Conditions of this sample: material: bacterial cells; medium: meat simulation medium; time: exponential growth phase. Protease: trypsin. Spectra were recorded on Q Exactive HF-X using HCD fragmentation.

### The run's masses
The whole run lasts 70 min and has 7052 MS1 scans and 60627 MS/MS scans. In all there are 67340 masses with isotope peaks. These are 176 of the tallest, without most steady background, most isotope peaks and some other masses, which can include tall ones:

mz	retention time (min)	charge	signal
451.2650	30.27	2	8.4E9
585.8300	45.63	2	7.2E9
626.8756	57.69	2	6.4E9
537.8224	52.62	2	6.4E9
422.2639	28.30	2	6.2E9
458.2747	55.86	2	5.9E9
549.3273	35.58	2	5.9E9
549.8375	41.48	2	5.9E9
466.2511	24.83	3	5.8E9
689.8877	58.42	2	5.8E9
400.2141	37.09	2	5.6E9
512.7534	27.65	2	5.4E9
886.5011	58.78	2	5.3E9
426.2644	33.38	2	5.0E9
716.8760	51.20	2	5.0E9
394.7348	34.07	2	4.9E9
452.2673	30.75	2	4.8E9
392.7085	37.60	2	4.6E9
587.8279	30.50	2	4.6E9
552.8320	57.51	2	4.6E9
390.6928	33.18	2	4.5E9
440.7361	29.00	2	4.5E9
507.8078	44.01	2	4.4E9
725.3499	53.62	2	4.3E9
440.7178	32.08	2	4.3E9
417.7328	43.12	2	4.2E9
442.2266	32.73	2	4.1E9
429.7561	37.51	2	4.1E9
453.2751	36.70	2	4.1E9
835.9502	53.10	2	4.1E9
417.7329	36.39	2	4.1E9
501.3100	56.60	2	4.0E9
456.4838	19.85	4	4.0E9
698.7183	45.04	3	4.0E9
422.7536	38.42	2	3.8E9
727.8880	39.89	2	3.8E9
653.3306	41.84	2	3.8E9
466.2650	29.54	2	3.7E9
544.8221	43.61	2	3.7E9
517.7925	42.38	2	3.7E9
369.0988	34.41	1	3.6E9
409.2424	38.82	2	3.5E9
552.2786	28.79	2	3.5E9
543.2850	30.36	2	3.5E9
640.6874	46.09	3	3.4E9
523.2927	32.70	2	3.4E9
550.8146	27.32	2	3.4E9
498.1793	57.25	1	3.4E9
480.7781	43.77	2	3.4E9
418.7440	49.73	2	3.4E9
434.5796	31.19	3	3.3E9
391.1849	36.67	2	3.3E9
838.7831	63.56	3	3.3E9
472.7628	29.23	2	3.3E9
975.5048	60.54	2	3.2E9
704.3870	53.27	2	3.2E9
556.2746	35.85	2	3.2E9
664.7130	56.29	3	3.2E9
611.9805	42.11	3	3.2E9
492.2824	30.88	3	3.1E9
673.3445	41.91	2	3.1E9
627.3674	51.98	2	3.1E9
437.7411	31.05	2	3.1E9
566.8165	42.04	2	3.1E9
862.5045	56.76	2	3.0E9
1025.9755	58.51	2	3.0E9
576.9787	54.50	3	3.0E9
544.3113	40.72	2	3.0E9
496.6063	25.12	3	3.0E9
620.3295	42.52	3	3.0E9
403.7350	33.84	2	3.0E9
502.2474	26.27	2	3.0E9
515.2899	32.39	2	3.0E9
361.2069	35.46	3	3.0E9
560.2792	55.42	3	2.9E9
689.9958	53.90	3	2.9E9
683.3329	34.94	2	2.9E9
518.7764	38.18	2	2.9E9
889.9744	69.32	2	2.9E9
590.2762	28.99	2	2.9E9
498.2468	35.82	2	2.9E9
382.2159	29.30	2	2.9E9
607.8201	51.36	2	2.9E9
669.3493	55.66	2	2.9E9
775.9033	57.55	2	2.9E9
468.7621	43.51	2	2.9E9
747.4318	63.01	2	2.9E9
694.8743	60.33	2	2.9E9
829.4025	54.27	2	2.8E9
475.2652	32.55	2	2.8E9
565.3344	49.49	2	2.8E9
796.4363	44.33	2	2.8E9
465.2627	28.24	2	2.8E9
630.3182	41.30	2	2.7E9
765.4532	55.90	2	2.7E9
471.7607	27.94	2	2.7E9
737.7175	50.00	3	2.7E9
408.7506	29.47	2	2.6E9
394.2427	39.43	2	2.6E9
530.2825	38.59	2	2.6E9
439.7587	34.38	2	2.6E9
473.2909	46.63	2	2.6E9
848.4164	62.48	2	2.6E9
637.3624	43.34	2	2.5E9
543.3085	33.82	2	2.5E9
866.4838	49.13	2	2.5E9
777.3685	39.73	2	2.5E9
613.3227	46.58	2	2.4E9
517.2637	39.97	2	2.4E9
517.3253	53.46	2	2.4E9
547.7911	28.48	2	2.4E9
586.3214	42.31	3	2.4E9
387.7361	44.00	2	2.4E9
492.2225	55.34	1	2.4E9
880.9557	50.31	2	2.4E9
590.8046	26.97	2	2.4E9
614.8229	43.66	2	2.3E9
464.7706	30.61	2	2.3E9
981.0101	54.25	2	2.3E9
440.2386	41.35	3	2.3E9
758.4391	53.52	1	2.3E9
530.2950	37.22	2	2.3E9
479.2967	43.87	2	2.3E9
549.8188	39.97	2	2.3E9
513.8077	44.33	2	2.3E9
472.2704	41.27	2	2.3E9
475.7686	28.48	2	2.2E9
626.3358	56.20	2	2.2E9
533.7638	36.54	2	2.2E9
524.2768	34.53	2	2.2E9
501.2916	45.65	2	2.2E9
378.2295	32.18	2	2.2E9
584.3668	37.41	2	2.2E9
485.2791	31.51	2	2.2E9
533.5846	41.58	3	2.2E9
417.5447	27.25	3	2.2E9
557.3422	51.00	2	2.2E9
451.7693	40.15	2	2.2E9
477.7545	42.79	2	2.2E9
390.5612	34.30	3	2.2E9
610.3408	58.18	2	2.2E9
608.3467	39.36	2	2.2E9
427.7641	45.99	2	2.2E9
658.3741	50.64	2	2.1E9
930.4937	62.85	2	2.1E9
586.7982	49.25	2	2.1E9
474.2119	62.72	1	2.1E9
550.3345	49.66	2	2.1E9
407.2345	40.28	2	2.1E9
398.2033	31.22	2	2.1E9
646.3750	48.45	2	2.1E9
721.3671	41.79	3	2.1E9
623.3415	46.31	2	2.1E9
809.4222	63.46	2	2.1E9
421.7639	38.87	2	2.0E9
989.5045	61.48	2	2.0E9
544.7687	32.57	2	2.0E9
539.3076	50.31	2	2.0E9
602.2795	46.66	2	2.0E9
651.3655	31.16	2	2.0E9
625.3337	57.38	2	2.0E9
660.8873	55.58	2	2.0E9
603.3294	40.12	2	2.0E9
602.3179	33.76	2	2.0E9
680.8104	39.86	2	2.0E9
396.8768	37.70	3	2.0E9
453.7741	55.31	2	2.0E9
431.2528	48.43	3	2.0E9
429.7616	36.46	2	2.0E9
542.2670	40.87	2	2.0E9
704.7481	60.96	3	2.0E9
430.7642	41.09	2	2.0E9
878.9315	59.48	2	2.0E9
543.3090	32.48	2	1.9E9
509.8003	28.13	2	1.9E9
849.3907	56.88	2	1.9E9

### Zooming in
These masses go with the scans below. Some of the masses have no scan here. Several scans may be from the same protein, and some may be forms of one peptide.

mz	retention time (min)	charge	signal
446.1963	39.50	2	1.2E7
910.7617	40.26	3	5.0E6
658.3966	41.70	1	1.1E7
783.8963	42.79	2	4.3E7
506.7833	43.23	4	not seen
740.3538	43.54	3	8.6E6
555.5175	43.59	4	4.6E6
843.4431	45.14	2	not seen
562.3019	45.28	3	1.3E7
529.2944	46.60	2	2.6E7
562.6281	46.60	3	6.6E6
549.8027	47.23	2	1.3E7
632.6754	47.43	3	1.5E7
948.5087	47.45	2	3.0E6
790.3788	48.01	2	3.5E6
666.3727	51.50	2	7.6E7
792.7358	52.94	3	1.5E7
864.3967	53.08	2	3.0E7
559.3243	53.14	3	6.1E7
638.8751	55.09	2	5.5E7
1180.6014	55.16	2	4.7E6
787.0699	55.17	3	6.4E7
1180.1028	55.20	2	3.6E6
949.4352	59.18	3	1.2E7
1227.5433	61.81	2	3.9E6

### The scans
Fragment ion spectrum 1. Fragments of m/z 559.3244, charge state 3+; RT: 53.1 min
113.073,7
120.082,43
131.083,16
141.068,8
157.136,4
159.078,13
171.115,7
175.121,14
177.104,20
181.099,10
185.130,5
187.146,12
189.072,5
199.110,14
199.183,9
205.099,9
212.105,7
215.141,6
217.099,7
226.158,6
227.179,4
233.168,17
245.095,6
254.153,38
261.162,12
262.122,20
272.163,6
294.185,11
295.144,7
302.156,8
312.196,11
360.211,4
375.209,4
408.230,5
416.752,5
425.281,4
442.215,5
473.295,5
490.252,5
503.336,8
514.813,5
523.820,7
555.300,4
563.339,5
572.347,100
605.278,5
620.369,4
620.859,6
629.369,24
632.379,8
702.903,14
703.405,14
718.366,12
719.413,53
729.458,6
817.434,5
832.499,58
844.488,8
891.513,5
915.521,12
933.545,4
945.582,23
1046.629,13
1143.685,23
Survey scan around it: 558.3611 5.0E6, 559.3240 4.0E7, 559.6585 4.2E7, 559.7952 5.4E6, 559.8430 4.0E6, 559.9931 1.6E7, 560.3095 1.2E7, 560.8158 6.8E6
Peak identities:
- immonium F, 120.082
- a2, 131.083
- b2-H2O, 141.068
- b2, 159.078
- PT-CO internal, 171.115
- y1, 175.121
- PT-H2O internal, 181.099
- TI-CO internal, 187.146
- PT internal, 199.110
- II-CO internal, 199.183
- NP internal, 212.105
- TI internal, 215.141
- II internal, 227.179
- IF-CO internal, 233.168
- b3-H2O, 254.153
- IF internal, 261.162
- FN internal, 262.122
- b3, 272.163
- PTI-H2O internal, 294.185
- PTI internal, 312.196
- y6^2, 360.211
- IFN internal, 375.209
- y7^2, 416.752
- PTII internal, 425.281
- y8^2, 473.295
- y4, 503.336
- y9-H2O^2, 514.813
- y9^2, 523.820
- y10-H2O^2, 563.339
- y10^2, 572.347
- y11-H2O^2, 620.369
- y11-NH3^2, 620.859
- y11^2, 629.369
- y5, 632.379
- y12^2, 702.903
- y12^2 M+1, 703.405
- y6, 719.413
- y7, 832.499
- y8, 945.582
- y9, 1046.629
- y10, 1143.685
Best match: GTIFNPTIISESIKR [confident]
Looks chimeric with: MGLVLDMSPR, 2+, precursor 559.79. Ions: b2 189.072, b3 302.156, y4 490.252, y5 605.278, y6 718.366, y7 817.434

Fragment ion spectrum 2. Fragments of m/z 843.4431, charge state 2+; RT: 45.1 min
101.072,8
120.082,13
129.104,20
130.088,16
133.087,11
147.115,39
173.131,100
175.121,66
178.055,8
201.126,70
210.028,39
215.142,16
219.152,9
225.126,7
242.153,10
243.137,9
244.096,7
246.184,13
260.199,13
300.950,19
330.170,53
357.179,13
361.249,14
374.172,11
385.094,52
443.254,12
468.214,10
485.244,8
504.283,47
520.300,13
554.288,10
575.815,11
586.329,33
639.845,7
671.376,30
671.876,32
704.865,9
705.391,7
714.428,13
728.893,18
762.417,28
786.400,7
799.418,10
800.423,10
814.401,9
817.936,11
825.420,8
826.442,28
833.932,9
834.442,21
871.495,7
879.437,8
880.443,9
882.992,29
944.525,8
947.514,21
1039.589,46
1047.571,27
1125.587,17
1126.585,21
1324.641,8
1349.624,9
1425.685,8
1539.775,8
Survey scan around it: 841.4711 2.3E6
Peak identities:
- immonium Q, 101.072
- y1-H2O, 129.104
- y1-NH3, 130.088
- y1, 147.115
- a2, 201.126
- y2, 260.199
- y3, 361.249
- y11^2, 671.376
- y11^2 M+1, 671.876
- y12^2, 728.893
- y13^2, 786.400
- b6, 814.401
- p-H2O^2, 833.932
- p-NH3^2, 834.442
- y8, 871.495
- b11, 1324.641
- b12, 1425.685
Best match: IDDQRWPNGLETIK as its M+1 isotope [confident]

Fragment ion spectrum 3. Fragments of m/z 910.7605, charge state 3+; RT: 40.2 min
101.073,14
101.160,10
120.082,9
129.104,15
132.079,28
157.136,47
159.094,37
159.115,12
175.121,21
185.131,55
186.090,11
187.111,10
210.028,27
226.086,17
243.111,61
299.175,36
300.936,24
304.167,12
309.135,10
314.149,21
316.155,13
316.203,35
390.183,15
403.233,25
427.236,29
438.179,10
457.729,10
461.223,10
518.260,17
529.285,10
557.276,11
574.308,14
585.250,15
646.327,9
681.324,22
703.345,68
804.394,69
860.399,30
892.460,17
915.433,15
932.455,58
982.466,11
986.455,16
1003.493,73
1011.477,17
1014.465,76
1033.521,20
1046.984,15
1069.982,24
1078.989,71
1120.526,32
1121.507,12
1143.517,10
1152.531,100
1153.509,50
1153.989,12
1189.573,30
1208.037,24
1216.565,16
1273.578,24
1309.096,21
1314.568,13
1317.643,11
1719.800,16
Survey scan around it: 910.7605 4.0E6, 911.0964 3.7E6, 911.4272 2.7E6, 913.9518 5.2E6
Peak identities:
- immonium Q, 101.073
- immonium F, 120.082
- a2, 157.136
- immonium W, 159.094
- y1, 175.121
- b2, 185.131
- AN internal, 186.090
- NQ internal, 243.111
- b3, 299.175
- y2, 304.167
- GGGH internal, 309.135
- ANQ internal, 314.149
- NQF internal, 390.183
- y3, 403.233
- b4, 427.236
- y8-H2O^2, 457.729
- ANQF internal, 461.223
- y4, 518.260
- b5-NH3, 557.276
- b5, 574.308
- y5, 646.327
- b6, 703.345
- y7, 804.394
- y16^2, 860.399
- y8-NH3, 915.433
- y8, 932.455
- y9-NH3, 986.455
- y9, 1003.493
- b10, 1011.477
- b20^2, 1014.465
- y21-CH4SO^2, 1046.984
- y21-H2O^2, 1069.982
- y21^2, 1078.989
- y22-CH4SO^2, 1120.526
- y22-H2O^2, 1143.517
- y22^2, 1152.531
- y10, 1189.573
- y23-NH3^2, 1208.037
- y23^2, 1216.565
- y24^2, 1273.578
- y25^2, 1309.096
- y12, 1317.643
- y16, 1719.800
Best match: IANQFEGGGHPM[+15.9949]ASGAWAQTGQDVER [confident]

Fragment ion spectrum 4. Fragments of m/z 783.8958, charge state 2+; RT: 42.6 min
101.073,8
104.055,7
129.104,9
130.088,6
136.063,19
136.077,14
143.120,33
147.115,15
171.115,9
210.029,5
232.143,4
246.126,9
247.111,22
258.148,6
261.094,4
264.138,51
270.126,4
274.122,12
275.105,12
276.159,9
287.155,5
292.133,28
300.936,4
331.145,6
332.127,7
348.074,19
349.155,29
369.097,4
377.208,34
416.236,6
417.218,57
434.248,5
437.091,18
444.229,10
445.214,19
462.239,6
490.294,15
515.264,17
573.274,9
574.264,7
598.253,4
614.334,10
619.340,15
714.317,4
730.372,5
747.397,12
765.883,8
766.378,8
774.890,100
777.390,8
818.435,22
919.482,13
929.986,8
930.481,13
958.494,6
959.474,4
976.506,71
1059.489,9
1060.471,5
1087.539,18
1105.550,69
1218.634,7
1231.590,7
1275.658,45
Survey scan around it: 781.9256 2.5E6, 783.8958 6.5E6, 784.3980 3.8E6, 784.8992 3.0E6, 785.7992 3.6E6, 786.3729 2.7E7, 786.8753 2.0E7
Peak identities:
- a1, 101.073
- y1-H2O, 129.104
- y1-NH3, 130.088
- immonium Y, 136.077
- GI-CO internal, 143.120
- y1, 147.115
- GI internal, 171.115
- y2-H2O, 258.148
- a2, 264.138
- b2-H2O, 274.122
- b2-NH3, 275.105
- y2, 276.159
- b2, 292.133
- b3-H2O, 331.145
- b3-NH3, 332.127
- b3, 349.155
- y3, 377.208
- a4, 434.248
- b4-H2O, 444.229
- b4-NH3, 445.214
- b4, 462.239
- y4, 490.294
- b5-H2O, 573.274
- b5-NH3, 574.264
- y5, 619.340
- y6-NH3, 730.372
- y6, 747.397
- p-H2O^2, 774.890
- y7, 818.435
- y8, 919.482
- y9-H2O, 958.494
- y9-NH3, 959.474
- y9, 976.506
- b10-H2O, 1059.489
- b10-NH3, 1060.471
- y10-H2O, 1087.539
- y10, 1105.550
- y11, 1218.634
- y12, 1275.658
Best match: QYGIEGTAQEITEK [confident]

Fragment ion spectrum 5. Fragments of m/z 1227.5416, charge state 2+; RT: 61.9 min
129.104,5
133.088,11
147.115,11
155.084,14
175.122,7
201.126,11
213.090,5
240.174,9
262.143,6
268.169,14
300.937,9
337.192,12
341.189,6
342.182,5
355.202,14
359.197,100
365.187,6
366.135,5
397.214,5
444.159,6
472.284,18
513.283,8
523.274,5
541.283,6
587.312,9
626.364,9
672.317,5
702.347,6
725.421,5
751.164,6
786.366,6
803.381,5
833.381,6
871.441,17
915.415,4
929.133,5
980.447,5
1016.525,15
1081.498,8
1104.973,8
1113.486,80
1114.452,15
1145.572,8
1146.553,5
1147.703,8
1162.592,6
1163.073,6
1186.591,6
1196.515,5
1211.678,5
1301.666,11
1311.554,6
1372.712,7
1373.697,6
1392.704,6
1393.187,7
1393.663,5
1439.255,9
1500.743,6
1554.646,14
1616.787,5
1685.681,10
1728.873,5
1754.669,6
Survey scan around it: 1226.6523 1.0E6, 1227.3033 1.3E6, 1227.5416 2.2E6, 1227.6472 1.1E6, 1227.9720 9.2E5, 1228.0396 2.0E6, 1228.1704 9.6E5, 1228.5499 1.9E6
Peak identities:
- y1-H2O, 129.104
- y1, 147.115
- PG internal, 155.084
- a2, 201.126
- PD internal, 213.090
- y2, 262.143
- PGL internal, 268.169
- y3-H2O, 341.189
- PGLS internal, 355.202
- y3, 359.197
- b4-H2O, 365.187
- y4, 472.284
- PGLSW internal, 541.283
- y5, 587.312
- y6, 702.347
- y7, 833.381
- y8, 980.447
- y9, 1081.498
- y19-NH3^2, 1104.973
- y19^2, 1113.486
- y10, 1196.515
- y11, 1311.554
- y13, 1554.646
- y14, 1685.681
Best match: EVPGLSWMNEDDTFMDDIPDK [confident]

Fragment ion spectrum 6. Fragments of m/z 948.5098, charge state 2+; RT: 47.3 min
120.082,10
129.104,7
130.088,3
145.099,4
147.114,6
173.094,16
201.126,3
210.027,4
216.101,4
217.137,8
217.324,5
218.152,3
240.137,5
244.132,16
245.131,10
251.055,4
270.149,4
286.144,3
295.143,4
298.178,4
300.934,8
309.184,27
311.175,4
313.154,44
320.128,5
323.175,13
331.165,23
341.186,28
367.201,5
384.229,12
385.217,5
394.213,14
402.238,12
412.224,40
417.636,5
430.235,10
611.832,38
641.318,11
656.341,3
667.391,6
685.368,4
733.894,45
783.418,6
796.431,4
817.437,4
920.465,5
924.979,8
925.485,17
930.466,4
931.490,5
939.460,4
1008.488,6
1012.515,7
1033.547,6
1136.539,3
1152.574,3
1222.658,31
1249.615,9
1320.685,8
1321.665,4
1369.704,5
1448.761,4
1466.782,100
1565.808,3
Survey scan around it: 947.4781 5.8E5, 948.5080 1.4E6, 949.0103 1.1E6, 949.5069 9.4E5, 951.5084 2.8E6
Peak identities:
- immonium F, 120.082
- y1-H2O, 129.104
- y1-NH3, 130.088
- a2, 145.099
- y1, 147.114
- b2, 173.094
- y2-NH3, 201.126
- PF-CO internal, 217.137
- y2, 218.152
- b3, 244.132
- PF internal, 245.131
- PLS internal, 298.178
- b4-H2O, 313.154
- b4, 331.165
- AQLA internal, 384.229
- a5, 402.238
- b5-H2O, 412.224
- b5, 430.235
- y11^2, 611.832
- y6, 667.391
- y12^2, 685.368
- y13^2, 733.894
- y8, 925.485
- y9, 1012.515
- y11, 1222.658
- y13-H2O, 1448.761
- y13, 1466.782
Best match: TAASVPFPLSEEHAQLAK [confident]

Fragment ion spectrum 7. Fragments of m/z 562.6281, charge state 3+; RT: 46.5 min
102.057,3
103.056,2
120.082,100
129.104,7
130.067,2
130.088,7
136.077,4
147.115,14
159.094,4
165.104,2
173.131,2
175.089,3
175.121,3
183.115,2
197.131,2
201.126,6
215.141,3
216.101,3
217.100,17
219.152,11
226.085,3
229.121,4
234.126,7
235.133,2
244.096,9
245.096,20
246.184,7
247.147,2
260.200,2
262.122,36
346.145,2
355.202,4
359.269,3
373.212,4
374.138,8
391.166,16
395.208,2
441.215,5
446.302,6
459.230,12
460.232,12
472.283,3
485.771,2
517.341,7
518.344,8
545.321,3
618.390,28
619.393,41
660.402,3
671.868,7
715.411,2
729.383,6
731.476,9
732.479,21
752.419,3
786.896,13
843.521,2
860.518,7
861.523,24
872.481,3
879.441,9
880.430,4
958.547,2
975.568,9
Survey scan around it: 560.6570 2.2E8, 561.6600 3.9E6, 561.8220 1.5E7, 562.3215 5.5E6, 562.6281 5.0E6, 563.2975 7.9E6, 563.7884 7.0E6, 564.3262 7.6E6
Peak identities:
- immonium E, 102.057
- y1-H2O, 129.104
- y1-NH3, 130.088
- y1, 147.115
- immonium W, 159.094
- a2, 201.126
- b2, 229.121
- y2, 260.200
- y4-H2O, 472.283
- y6, 660.402
- y11^2, 671.868
- y12^2, 729.383
- y13^2, 786.896
- y8, 872.481
Best match: IDDQRWPN[+0.9840]GLETIK [probable]

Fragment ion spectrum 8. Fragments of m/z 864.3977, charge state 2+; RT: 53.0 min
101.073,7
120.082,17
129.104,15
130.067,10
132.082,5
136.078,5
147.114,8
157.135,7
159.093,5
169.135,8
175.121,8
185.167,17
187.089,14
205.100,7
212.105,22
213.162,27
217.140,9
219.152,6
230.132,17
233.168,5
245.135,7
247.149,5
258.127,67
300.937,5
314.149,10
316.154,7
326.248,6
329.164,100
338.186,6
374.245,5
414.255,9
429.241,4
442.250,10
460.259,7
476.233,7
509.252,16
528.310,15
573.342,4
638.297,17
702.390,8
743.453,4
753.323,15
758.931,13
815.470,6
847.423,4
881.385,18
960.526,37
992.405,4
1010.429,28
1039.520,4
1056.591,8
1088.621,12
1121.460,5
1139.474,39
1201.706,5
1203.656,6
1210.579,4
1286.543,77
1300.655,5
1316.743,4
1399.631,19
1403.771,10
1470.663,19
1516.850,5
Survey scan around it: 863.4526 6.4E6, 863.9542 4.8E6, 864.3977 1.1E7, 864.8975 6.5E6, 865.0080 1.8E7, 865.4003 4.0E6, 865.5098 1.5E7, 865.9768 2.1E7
Peak identities:
- immonium Q, 101.073
- immonium F, 120.082
- immonium Y, 136.078
- immonium W, 159.093
- y1, 175.121
- a2, 230.132
- b2, 258.127
- b3, 329.164
- y2, 338.186
- a4, 414.255
- b4, 442.250
- y4, 509.252
- y5, 638.297
- y6, 753.323
- y7, 881.385
- y8, 1010.429
- y9-H2O, 1121.460
- y9, 1139.474
- y10, 1286.543
- y11, 1399.631
- y12, 1470.663
Best match: AWAIFEEQDEGNYR [confident]
Looks chimeric with: VIISDIKPFNVENLK, 2+, precursor 865.01. Ions: y1 147.114, b2 213.162, b3 326.248, y3 374.245, b5 528.310, y8 960.526, y9 1088.621, y10 1201.706, y11 1316.743, y12 1403.771, y13 1516.850

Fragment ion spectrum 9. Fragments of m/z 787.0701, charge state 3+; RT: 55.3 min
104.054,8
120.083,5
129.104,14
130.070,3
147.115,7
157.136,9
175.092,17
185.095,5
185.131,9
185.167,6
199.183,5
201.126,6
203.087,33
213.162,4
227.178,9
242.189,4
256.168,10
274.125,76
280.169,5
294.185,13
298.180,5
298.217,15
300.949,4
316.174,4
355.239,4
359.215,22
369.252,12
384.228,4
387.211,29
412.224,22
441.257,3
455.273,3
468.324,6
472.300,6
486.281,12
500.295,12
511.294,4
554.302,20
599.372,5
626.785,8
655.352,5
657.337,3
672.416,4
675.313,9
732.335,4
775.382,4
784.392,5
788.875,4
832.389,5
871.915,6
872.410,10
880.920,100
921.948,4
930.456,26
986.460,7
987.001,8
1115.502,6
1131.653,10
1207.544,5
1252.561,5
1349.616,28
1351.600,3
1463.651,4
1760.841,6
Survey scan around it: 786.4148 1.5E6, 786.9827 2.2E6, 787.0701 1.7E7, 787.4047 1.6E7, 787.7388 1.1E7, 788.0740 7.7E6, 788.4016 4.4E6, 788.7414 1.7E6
Peak identities:
- immonium M, 104.054
- immonium F, 120.083
- y1-H2O, 129.104
- y1, 147.115
- AI-CO internal, 157.136
- a2, 175.092
- PS internal, 185.095
- AI internal, 185.131
- LV-CO internal, 185.167
- IL-CO internal, 199.183
- SL internal, 201.126
- b2, 203.087
- LV internal, 213.162
- IL internal, 227.178
- AAI internal, 256.168
- b3, 274.125
- PSL-H2O internal, 280.169
- y2, 294.185
- PSL internal, 298.180
- AIL internal, 298.217
- a4, 359.215
- AAIL internal, 369.252
- b4, 387.211
- PSLN internal, 412.224
- a5, 472.300
- b5, 500.295
- y4, 554.302
- b6, 599.372
- y10^2, 626.785
- y5, 655.352
- y11^2, 675.313
- y12^2, 732.335
- y6, 784.392
- y13^2, 788.875
- y14^2, 832.389
- y15-H2O^2, 871.915
- y15-NH3^2, 872.410
- y15^2, 880.920
- y16-NH3^2, 921.948
- y16^2, 930.456
- y8, 986.460
- y17^2, 987.001
- y9, 1115.502
- y10, 1252.561
- y11, 1349.616
- y12, 1463.651
- y15, 1760.841
Best match: MAAILVPSLNPHESDETPYFK [confident]

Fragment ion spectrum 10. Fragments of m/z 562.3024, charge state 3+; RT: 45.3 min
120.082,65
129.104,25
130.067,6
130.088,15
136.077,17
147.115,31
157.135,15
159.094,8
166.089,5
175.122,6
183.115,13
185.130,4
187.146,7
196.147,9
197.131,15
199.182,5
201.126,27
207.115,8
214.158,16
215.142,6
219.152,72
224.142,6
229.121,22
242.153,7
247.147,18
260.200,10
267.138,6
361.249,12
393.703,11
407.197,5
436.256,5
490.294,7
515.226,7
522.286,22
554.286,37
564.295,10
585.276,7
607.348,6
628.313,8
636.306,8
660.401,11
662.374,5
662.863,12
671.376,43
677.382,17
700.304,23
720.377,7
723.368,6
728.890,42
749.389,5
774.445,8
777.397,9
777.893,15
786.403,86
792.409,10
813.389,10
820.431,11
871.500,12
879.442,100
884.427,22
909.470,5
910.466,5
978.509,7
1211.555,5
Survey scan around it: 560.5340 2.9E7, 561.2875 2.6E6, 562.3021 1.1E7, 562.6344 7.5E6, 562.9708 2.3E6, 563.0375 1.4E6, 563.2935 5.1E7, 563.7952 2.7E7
Against scan 7, this peptide measures about 0.98 Da lighter. Shared peaks include that scan's b2, y1, y2 and y6. Moved by the same mass, divided by the ion's charge: that scan's y8 to 871.500, y11^2 to 671.376, y12^2 to 728.890, y13^2 to 786.403.
Peak identities:
- y1-H2O, 129.104
- y1-NH3, 130.088
- y1, 147.115
- immonium W, 159.094
- a2, 201.126
- b2, 229.121
- y2, 260.200
- y3, 361.249
- y8^2, 436.256
- y4, 490.294
- DDQR internal, 515.226
- y10^2, 607.348
- b5, 628.313
- y6, 660.401
- y11-H2O^2, 662.374
- y11-NH3^2, 662.863
- y11^2, 671.376
- y12-NH3^2, 720.377
- y12^2, 728.890
- y7, 774.445
- y13-H2O^2, 777.397
- y13-NH3^2, 777.893
- y13^2, 786.403
- y8, 871.500
Best match: IDDQRWPNGLETIK [confident]
Looks chimeric with: QLALDM[+15.9949]FGSK, 2+, precursor 563.29. Ions: b2 242.153, y5 585.276, y6 700.304, y7 813.389, y8 884.427

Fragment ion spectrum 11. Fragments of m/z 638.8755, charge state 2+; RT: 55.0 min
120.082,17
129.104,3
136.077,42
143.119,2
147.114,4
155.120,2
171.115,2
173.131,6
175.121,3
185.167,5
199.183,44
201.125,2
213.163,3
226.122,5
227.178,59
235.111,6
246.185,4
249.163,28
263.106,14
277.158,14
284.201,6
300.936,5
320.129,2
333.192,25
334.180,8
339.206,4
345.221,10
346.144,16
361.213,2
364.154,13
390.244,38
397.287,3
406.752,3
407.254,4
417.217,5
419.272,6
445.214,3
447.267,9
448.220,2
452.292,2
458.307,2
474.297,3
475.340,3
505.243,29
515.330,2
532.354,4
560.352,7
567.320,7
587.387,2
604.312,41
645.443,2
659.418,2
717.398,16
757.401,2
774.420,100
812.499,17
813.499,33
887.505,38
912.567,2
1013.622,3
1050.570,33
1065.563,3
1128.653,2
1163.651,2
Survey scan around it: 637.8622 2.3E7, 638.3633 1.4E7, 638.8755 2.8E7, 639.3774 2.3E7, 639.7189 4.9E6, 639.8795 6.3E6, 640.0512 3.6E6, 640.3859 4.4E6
Peak identities:
- immonium Y, 136.077
- IG-CO internal, 143.119
- IG internal, 171.115
- y1, 175.121
- IV-CO internal, 185.167
- a2, 199.183
- IV internal, 213.163
- b2, 227.178
- LY-CO internal, 249.163
- LY internal, 277.158
- IGI internal, 284.201
- y3, 333.192
- YIG internal, 334.180
- b3, 390.244
- LYIG internal, 447.267
- y4, 448.220
- y5, 505.243
- a5, 532.354
- b5, 560.352
- y6, 604.312
- y7, 717.398
- y8-NH3, 757.401
- y8, 774.420
- y9, 887.505
- y10, 1050.570
- y11, 1163.651
Best match: LLYIGIVGDTGR [confident]

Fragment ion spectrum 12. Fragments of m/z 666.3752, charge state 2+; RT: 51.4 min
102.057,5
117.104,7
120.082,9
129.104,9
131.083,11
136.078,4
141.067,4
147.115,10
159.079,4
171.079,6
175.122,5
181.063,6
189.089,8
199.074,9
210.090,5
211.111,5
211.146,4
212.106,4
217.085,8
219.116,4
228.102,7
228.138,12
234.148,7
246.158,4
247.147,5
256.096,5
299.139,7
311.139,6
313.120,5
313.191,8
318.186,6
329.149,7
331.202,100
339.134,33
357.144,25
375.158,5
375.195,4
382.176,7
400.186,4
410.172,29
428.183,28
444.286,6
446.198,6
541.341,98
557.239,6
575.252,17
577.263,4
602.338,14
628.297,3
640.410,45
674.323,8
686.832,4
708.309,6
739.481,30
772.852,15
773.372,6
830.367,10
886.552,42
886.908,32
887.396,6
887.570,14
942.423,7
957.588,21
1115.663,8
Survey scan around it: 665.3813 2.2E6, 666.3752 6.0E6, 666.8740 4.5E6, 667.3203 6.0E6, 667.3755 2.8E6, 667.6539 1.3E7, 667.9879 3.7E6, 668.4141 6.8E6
Peak identities:
- a1, 102.057
- immonium F, 120.082
- y1-H2O, 129.104
- GT-CO internal, 131.083
- GT-H2O internal, 141.067
- y1, 147.115
- GT internal, 159.079
- a2, 189.089
- b2-H2O, 199.074
- PL internal, 211.146
- b2, 217.085
- AF internal, 219.116
- y2, 234.148
- FV internal, 247.147
- b3-H2O, 256.096
- y3-H2O, 313.191
- AFV internal, 318.186
- y3, 331.202
- b4-H2O, 357.144
- b4, 375.158
- b5-H2O, 428.183
- y4, 444.286
- b5, 446.198
- y5, 541.341
- b6-H2O, 575.252
- y6, 640.410
- b7-H2O, 674.323
- y7, 739.481
- y8, 886.552
- y9, 957.588
- y11, 1115.663
Best match: ESGTAFVVPLPSK [confident]

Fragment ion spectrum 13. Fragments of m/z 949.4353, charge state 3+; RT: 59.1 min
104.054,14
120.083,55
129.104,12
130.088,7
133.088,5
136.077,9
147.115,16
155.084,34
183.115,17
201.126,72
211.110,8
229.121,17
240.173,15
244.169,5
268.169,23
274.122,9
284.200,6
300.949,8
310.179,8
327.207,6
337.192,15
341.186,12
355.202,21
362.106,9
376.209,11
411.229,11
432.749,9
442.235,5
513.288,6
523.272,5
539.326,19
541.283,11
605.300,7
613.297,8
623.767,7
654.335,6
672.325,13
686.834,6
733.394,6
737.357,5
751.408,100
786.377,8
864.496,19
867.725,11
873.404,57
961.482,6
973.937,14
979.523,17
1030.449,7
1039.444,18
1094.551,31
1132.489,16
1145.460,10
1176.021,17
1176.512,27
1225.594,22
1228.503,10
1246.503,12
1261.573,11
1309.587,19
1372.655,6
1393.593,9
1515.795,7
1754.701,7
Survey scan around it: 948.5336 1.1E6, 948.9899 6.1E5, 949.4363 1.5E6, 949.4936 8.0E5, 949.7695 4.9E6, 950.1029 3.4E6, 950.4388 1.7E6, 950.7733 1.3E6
Against scan 5, the neutral mass is about 392.22 Da heavier. Shared peaks include that scan's y1. Shifted by that mass: that scan's y3 to 751.408 (y6 here), y4 to 864.496 (y7 here), y5 to 979.523 (y8 here), y6 to 1094.551 (y9 here), y7 to 1225.594 (y10 here).
Peak identities:
- immonium M, 104.054
- immonium F, 120.083
- y1-H2O, 129.104
- y1-NH3, 130.088
- immonium Y, 136.077
- y1, 147.115
- PG internal, 155.084
- a2, 201.126
- b2-H2O, 211.110
- b2, 229.121
- PGL internal, 268.169
- SW internal, 274.122
- y2, 310.179
- PDK internal, 341.186
- PGLS internal, 355.202
- MDD internal, 362.106
- y6^2, 376.209
- y3, 411.229
- y7^2, 432.749
- PDKT internal, 442.235
- y4, 539.326
- PGLSW internal, 541.283
- PDKTY internal, 605.300
- y10^2, 613.297
- PGLSWM internal, 672.325
- y11^2, 686.834
- y6-H2O, 733.394
- y12^2, 737.357
- y6, 751.408
- y7, 864.496
- y16^2, 973.937
- y8, 979.523
- y17-H2O^2, 1030.449
- y17^2, 1039.444
- y9, 1094.551
- y18^2, 1132.489
- y19^2, 1176.021
- y10, 1225.594
- y22^2, 1309.587
- y11, 1372.655
Best match: EVPGLSWMNEDDTFMDDIPDKTYK [confident]

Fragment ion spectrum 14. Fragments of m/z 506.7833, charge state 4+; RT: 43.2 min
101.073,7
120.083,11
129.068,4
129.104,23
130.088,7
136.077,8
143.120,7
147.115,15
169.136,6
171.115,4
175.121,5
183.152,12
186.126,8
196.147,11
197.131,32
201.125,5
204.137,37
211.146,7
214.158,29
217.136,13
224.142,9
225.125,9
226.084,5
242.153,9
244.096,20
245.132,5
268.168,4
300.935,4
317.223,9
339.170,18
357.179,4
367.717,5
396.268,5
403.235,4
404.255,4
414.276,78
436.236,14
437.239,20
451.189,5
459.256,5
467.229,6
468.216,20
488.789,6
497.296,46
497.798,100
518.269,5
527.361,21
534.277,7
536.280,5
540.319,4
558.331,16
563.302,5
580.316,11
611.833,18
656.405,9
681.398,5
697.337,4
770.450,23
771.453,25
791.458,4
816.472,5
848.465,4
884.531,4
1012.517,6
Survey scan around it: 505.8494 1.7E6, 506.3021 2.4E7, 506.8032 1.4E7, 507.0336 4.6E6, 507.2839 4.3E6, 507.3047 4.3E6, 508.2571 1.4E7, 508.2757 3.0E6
Against scan 6, the neutral mass is about 128.10 Da heavier. Shared peaks include scan 6's y1, y9 and y11^2. Moved by the same mass: that scan's b5 to 558.331 (b6 here).
Peak identities:
- immonium Q, 101.073
- immonium F, 120.083
- y1-H2O, 129.104
- y1-NH3, 130.088
- y1, 147.115
- y2-NH3, 201.125
- b10-H2O^2, 497.798
- b6-H2O, 540.319
- b6, 558.331
- y10^2, 563.302
- y11^2, 611.833
- y9, 1012.517
Best match: KTAASVPFPLSEEHAQLAK [probable]

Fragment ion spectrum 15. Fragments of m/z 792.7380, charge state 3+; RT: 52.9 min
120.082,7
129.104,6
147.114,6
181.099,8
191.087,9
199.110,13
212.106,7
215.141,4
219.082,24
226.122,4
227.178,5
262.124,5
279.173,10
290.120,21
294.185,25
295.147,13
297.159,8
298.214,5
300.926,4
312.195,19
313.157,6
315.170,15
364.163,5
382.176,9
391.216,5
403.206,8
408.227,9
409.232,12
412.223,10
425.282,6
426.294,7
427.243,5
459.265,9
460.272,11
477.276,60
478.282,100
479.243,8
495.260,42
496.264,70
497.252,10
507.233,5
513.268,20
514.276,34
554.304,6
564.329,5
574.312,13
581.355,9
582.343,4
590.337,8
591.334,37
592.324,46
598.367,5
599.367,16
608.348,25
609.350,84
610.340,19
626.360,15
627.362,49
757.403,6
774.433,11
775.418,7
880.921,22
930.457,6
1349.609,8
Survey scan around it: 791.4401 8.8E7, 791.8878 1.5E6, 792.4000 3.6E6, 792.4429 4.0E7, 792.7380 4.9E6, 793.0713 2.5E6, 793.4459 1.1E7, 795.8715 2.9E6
Peak identities:
- immonium F, 120.082
- y1-H2O, 129.104
- y1, 147.114
- a2, 191.087
- b2, 219.082
- b3-CH4SO, 226.122
- a3, 262.124
- b3, 290.120
- y2, 294.185
- b4, 403.206
- y4, 554.304
- y15^2, 880.921
- y16^2, 930.457
- y11, 1349.609
Best match: M[+15.9949]AAILVPSLNPHESDETPYFK as its M+1 isotope [probable]

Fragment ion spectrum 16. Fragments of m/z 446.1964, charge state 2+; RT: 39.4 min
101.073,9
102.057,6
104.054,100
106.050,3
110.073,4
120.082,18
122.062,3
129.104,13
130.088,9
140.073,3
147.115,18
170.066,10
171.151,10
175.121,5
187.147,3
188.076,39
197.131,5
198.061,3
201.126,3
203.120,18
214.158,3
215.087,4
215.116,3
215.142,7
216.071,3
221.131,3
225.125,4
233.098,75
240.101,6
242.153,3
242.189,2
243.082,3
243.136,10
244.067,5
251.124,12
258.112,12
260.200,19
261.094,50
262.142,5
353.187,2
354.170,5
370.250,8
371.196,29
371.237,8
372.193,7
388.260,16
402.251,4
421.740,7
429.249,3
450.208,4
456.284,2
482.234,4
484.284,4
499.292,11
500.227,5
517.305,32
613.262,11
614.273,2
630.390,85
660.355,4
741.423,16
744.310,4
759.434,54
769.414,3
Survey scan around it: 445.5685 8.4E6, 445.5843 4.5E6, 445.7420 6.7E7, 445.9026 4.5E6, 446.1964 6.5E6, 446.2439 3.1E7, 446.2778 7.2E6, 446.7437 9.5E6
Peak identities:
- immonium M, 104.054
- immonium F, 120.082
- y1-H2O, 129.104
- y1-NH3, 130.088
- y1, 147.115
- a2, 251.124
- y2, 262.142
- y4, 450.208
- y5, 613.262
- y6, 744.310
Best match: FMYGMDK [confident]
Looks chimeric with: MEIEQLK, 2+, precursor 445.74. Ions: y2 260.200, b2 261.094, y3 388.260, y4 517.305, y5 630.390, y6 759.434

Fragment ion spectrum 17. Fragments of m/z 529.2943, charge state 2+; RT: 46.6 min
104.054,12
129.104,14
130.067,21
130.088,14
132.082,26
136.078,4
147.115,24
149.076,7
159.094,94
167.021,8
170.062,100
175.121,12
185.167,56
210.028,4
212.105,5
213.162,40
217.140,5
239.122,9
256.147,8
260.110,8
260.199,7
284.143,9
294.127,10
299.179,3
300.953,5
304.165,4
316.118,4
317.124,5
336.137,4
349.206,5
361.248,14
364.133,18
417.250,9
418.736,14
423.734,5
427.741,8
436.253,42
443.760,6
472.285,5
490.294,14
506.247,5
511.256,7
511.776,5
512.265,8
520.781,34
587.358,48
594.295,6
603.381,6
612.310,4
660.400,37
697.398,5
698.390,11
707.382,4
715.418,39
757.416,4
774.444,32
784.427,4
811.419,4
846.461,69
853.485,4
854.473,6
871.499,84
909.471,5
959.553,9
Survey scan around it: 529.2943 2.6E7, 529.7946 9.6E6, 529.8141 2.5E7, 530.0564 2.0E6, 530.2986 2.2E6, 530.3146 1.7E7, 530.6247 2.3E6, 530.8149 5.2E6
Against scan 10, this peptide measures about 627.31 Da lighter. The peaks in common include that scan's y1, y2, y3, y4, y6, y7, y8 and y8^2.
Peak identities:
- y1-H2O, 129.104
- y1-NH3, 130.088
- y1, 147.115
- immonium W, 159.094
- PN internal, 212.105
- a2, 256.147
- y2, 260.199
- b2, 284.143
- y3, 361.248
- y8-NH3^2, 427.741
- y8^2, 436.253
- y4-H2O, 472.285
- y4, 490.294
- PNGLE internal, 511.256
- p-NH3^2, 520.781
- y5, 603.381
- PNGLET internal, 612.310
- y6, 660.400
- y7-NH3, 757.416
- y7, 774.444
- y8-H2O, 853.485
- y8-NH3, 854.473
- y8, 871.499
Best match: WPNGLETIK [confident]
Looks chimeric with: VLMQGIIER, 2+, precursor 529.81. Ions: y1 175.121, b2 213.162, y2 304.165, y3 417.250, y5 587.358, y6 715.418, y7 846.461

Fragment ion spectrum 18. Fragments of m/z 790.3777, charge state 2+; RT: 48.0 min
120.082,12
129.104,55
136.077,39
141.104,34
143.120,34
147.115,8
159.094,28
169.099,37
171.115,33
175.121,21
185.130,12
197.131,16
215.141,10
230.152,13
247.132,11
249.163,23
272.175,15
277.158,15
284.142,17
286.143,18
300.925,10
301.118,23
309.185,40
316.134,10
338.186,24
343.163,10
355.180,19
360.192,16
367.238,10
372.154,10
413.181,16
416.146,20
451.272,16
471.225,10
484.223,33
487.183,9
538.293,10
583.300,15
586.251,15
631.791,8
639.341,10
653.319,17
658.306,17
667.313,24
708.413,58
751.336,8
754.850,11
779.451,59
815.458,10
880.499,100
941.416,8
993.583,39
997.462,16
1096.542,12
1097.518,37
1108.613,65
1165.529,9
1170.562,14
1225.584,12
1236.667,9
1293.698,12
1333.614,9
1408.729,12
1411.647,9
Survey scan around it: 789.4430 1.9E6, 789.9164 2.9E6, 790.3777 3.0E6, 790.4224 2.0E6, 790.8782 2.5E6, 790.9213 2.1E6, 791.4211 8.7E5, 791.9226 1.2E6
Peak identities:
- immonium Y, 136.077
- a2, 141.104
- immonium W, 159.094
- b2, 169.099
- y2, 247.132
- b3, 355.180
- b4, 484.223
- y4, 538.293
- b5, 583.300
- y5, 639.341
- b11-H2O^2, 658.306
- b11^2, 667.313
- y12^2, 754.850
- b8, 941.416
- y8, 997.462
- y9, 1096.542
- b10, 1170.562
- y10, 1225.584
- b11, 1333.614
- y11, 1411.647
Best match: APWEVNDETKYID [confident]
Looks chimeric with: VADGQDLTAGSIIYR, 2+, precursor 789.92. Ions: b2 171.115, y1 175.121, b3 286.143, y2 338.186, b4 343.163, y3 451.272, b5 471.225, b6 586.251, y6 708.413, y7 779.451, y8 880.499, y9 993.583, y10 1108.613, y11 1236.667, y12 1293.698, y13 1408.729

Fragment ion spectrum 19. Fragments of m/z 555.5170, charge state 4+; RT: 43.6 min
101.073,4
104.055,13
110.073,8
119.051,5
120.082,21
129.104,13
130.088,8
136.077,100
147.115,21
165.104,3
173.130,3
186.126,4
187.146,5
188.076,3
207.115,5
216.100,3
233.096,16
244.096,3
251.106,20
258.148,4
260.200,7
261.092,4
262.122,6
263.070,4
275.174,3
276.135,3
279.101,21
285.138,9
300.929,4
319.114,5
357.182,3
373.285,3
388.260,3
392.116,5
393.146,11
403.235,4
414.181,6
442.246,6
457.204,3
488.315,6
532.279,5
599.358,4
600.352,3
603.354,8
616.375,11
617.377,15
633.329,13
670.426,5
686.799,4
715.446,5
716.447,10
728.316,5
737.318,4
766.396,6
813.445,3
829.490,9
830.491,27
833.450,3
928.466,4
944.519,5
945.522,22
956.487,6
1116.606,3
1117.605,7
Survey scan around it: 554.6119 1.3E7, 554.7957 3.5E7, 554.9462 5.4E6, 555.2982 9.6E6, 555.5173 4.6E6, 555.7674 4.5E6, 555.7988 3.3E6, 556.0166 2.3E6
Peak identities:
- immonium M, 104.055
- immonium H, 110.073
- immonium F, 120.082
- y1-H2O, 129.104
- y1-NH3, 130.088
- immonium Y, 136.077
- y1, 147.115
- b2, 262.122
- y4, 403.235
- y5, 532.279
- y6, 633.329
- b11^2, 686.799
- b12-H2O^2, 728.316
- b12^2, 737.318
Best match: FNYEAVHHNMETITENAAK [probable]
Looks chimeric with: YDNVQDIIK, 2+, precursor 554.29. Ions: y2 260.200, b2 279.101, y3 373.285, b3 393.146, y4 488.315, y5 616.375, y6 715.446, y7 829.490, y8 944.519

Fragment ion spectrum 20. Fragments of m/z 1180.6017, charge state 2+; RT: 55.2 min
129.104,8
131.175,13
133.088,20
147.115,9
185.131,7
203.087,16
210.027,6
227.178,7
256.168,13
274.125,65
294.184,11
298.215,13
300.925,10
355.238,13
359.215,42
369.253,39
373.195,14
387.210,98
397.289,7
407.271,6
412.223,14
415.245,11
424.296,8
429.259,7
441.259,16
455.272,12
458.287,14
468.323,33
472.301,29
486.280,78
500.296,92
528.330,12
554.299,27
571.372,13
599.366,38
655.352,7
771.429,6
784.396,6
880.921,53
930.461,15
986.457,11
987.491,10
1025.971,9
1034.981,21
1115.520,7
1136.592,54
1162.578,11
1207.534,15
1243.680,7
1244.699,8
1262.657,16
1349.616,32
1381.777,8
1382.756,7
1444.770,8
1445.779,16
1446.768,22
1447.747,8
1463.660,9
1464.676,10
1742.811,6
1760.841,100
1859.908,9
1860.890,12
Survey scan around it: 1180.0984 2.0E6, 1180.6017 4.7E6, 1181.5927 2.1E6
Peak identities:
- y1-H2O, 129.104
- y1, 147.115
- AI internal, 185.131
- b2, 203.087
- IL internal, 227.178
- AAI internal, 256.168
- b3, 274.125
- y2, 294.184
- AIL internal, 298.215
- a4, 359.215
- AAIL internal, 369.253
- b4, 387.210
- PSLN internal, 412.223
- a5, 472.301
- b5, 500.296
- y4, 554.299
- a6, 571.372
- b6, 599.366
- y5, 655.352
- y6, 784.396
- y15^2, 880.921
- y16^2, 930.461
- y8, 986.457
- b12, 1244.699
- y11, 1349.616
- y12, 1463.660
- y12 M+1, 1464.676
- y15-H2O, 1742.811
- y15, 1760.841
- y16, 1859.908
Best match: MAAILVPSLNPHESDETPYFK as its M+1 isotope [probable]

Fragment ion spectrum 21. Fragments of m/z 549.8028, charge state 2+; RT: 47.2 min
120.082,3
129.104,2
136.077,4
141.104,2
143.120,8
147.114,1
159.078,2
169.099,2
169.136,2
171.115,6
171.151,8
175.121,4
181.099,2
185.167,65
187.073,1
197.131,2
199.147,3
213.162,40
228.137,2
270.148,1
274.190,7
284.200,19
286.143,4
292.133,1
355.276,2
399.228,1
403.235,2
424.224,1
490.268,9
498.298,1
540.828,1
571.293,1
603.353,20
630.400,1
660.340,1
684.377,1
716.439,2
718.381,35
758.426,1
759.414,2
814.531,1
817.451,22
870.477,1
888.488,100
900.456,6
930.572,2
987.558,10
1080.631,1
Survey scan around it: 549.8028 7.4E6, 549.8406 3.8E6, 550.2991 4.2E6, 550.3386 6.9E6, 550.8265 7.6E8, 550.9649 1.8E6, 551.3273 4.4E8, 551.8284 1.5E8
Peak identities:
- immonium F, 120.082
- y1-H2O, 129.104
- immonium Y, 136.077
- y1, 147.114
- a2, 171.151
- b2, 199.147
- y3, 424.224
- y4, 571.293
- y5, 684.377
- y7, 900.456
Best match: VVSELFNYK [probable]

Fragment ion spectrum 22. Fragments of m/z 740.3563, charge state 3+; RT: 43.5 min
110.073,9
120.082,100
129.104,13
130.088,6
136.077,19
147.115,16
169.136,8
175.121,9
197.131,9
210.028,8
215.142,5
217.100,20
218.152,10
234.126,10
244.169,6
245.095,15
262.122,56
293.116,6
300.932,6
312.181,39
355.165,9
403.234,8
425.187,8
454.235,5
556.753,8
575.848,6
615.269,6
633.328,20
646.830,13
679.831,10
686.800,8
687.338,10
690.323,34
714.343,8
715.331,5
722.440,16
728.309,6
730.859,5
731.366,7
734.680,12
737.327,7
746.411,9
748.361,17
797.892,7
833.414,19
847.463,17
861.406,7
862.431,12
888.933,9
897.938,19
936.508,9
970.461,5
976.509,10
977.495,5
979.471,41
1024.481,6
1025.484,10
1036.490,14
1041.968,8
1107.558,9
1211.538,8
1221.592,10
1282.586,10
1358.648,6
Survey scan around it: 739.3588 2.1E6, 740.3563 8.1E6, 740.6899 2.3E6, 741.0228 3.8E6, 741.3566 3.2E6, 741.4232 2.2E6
The same neutral mass as scan 19, at another charge and at about the same time. Shared peaks include that scan's b2, b11^2, b12^2, y1, y4 and y6.
Peak identities:
- immonium H, 110.073
- immonium F, 120.082
- y1-H2O, 129.104
- y1-NH3, 130.088
- immonium Y, 136.077
- y1, 147.115
- TI-H2O internal, 197.131
- TI internal, 215.142
- y2, 218.152
- a2, 234.126
- b2-NH3, 245.095
- b2, 262.122
- YE internal, 293.116
- y4, 403.234
- b3, 425.187
- b9^2, 556.753
- y6, 633.328
- y12^2, 679.831
- b11^2, 686.800
- p-NH3^3, 734.680
- b12^2, 737.327
- y7, 746.411
- y13^2, 748.361
- y14^2, 797.892
- y15^2, 833.414
- y8, 847.463
- b7, 861.406
- y16-H2O^2, 888.933
- y16^2, 897.938
- y17-H2O^2, 970.461
- y9, 976.509
- y17^2, 979.471
- y18^2, 1036.490
- y10, 1107.558
- y11, 1221.592
- y12, 1358.648
Best match: FNYEAVHHNMETITENAAK [confident]

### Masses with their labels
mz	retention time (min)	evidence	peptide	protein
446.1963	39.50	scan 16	FMYGMDK	FIG146085: 3'-to-5' oligoribonuclease A, Bacillus type (A0ABM9V637)
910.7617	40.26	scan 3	IANQFEGGGHPM[+15.9949]ASGAWAQTGQDVER	FIG146085: 3'-to-5' oligoribonuclease A, Bacillus type (A0ABM9V637)
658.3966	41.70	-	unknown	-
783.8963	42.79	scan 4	QYGIEGTAQEITEK	FIG146085: 3'-to-5' oligoribonuclease A, Bacillus type (A0ABM9V637)
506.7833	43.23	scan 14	KTAASVPFPLSEEHAQLAK	def
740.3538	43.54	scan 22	FNYEAVHHNMETITENAAK	FIG146085: 3'-to-5' oligoribonuclease A, Bacillus type (A0ABM9V637)
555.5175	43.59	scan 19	FNYEAVHHNMETITENAAK	FIG146085: 3'-to-5' oligoribonuclease A, Bacillus type (A0ABM9V637)
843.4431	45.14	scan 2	IDDQRWPNGLETIK as its M+1 isotope	FIG146085: 3'-to-5' oligoribonuclease A, Bacillus type (A0ABM9V637)
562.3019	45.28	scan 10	IDDQRWPNGLETIK	FIG146085: 3'-to-5' oligoribonuclease A, Bacillus type (A0ABM9V637)
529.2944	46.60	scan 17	WPNGLETIK	FIG146085: 3'-to-5' oligoribonuclease A, Bacillus type (A0ABM9V637)
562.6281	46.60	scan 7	IDDQRWPN[+0.9840]GLETIK	FIG146085: 3'-to-5' oligoribonuclease A, Bacillus type (A0ABM9V637)
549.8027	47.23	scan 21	VVSELFNYK	FIG146085: 3'-to-5' oligoribonuclease A, Bacillus type (A0ABM9V637)
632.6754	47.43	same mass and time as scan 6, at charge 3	TAASVPFPLSEEHAQLAK	def
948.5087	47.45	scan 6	TAASVPFPLSEEHAQLAK	def
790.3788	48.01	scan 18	APWEVNDETKYID	def
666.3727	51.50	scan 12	ESGTAFVVPLPSK	FIG146085: 3'-to-5' oligoribonuclease A, Bacillus type (A0ABM9V637)
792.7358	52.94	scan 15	M[+15.9949]AAILVPSLNPHESDETPYFK as its M+1 isotope	def
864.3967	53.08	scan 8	AWAIFEEQDEGNYR	FIG146085: 3'-to-5' oligoribonuclease A, Bacillus type (A0ABM9V637)
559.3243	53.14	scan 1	GTIFNPTIISESIKR	def
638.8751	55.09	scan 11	LLYIGIVGDTGR	FIG146085: 3'-to-5' oligoribonuclease A, Bacillus type (A0ABM9V637)
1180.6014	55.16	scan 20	MAAILVPSLNPHESDETPYFK as its M+1 isotope	def
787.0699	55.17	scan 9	MAAILVPSLNPHESDETPYFK	def
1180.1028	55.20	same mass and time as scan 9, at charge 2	MAAILVPSLNPHESDETPYFK	def
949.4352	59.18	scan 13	EVPGLSWMNEDDTFMDDIPDKTYK	FIG146085: 3'-to-5' oligoribonuclease A, Bacillus type (A0ABM9V637)
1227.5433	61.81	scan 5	EVPGLSWMNEDDTFMDDIPDK	FIG146085: 3'-to-5' oligoribonuclease A, Bacillus type (A0ABM9V637)

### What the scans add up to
- Scans 1, 6, 9, 14, 15, 18 and 20: 5 peptides of Peptide deformylase (def, A0AB35FWN7). These scans cover residues 20-38, 75-110 and 180-192 of its 192 residues.
- Scans 2, 3, 4, 5, 7, 8, 10, 11, 12, 13, 16, 17, 19, 21 and 22: 12 peptides of FIG146085: 3'-to-5' oligoribonuclease A, Bacillus type (C122C_0451, A0ABM9V637). These scans cover residues 56-79, 94-107, 155-173, 178-205, 238-250, 256-269, 282-307 and 319-332 of its 338 residues.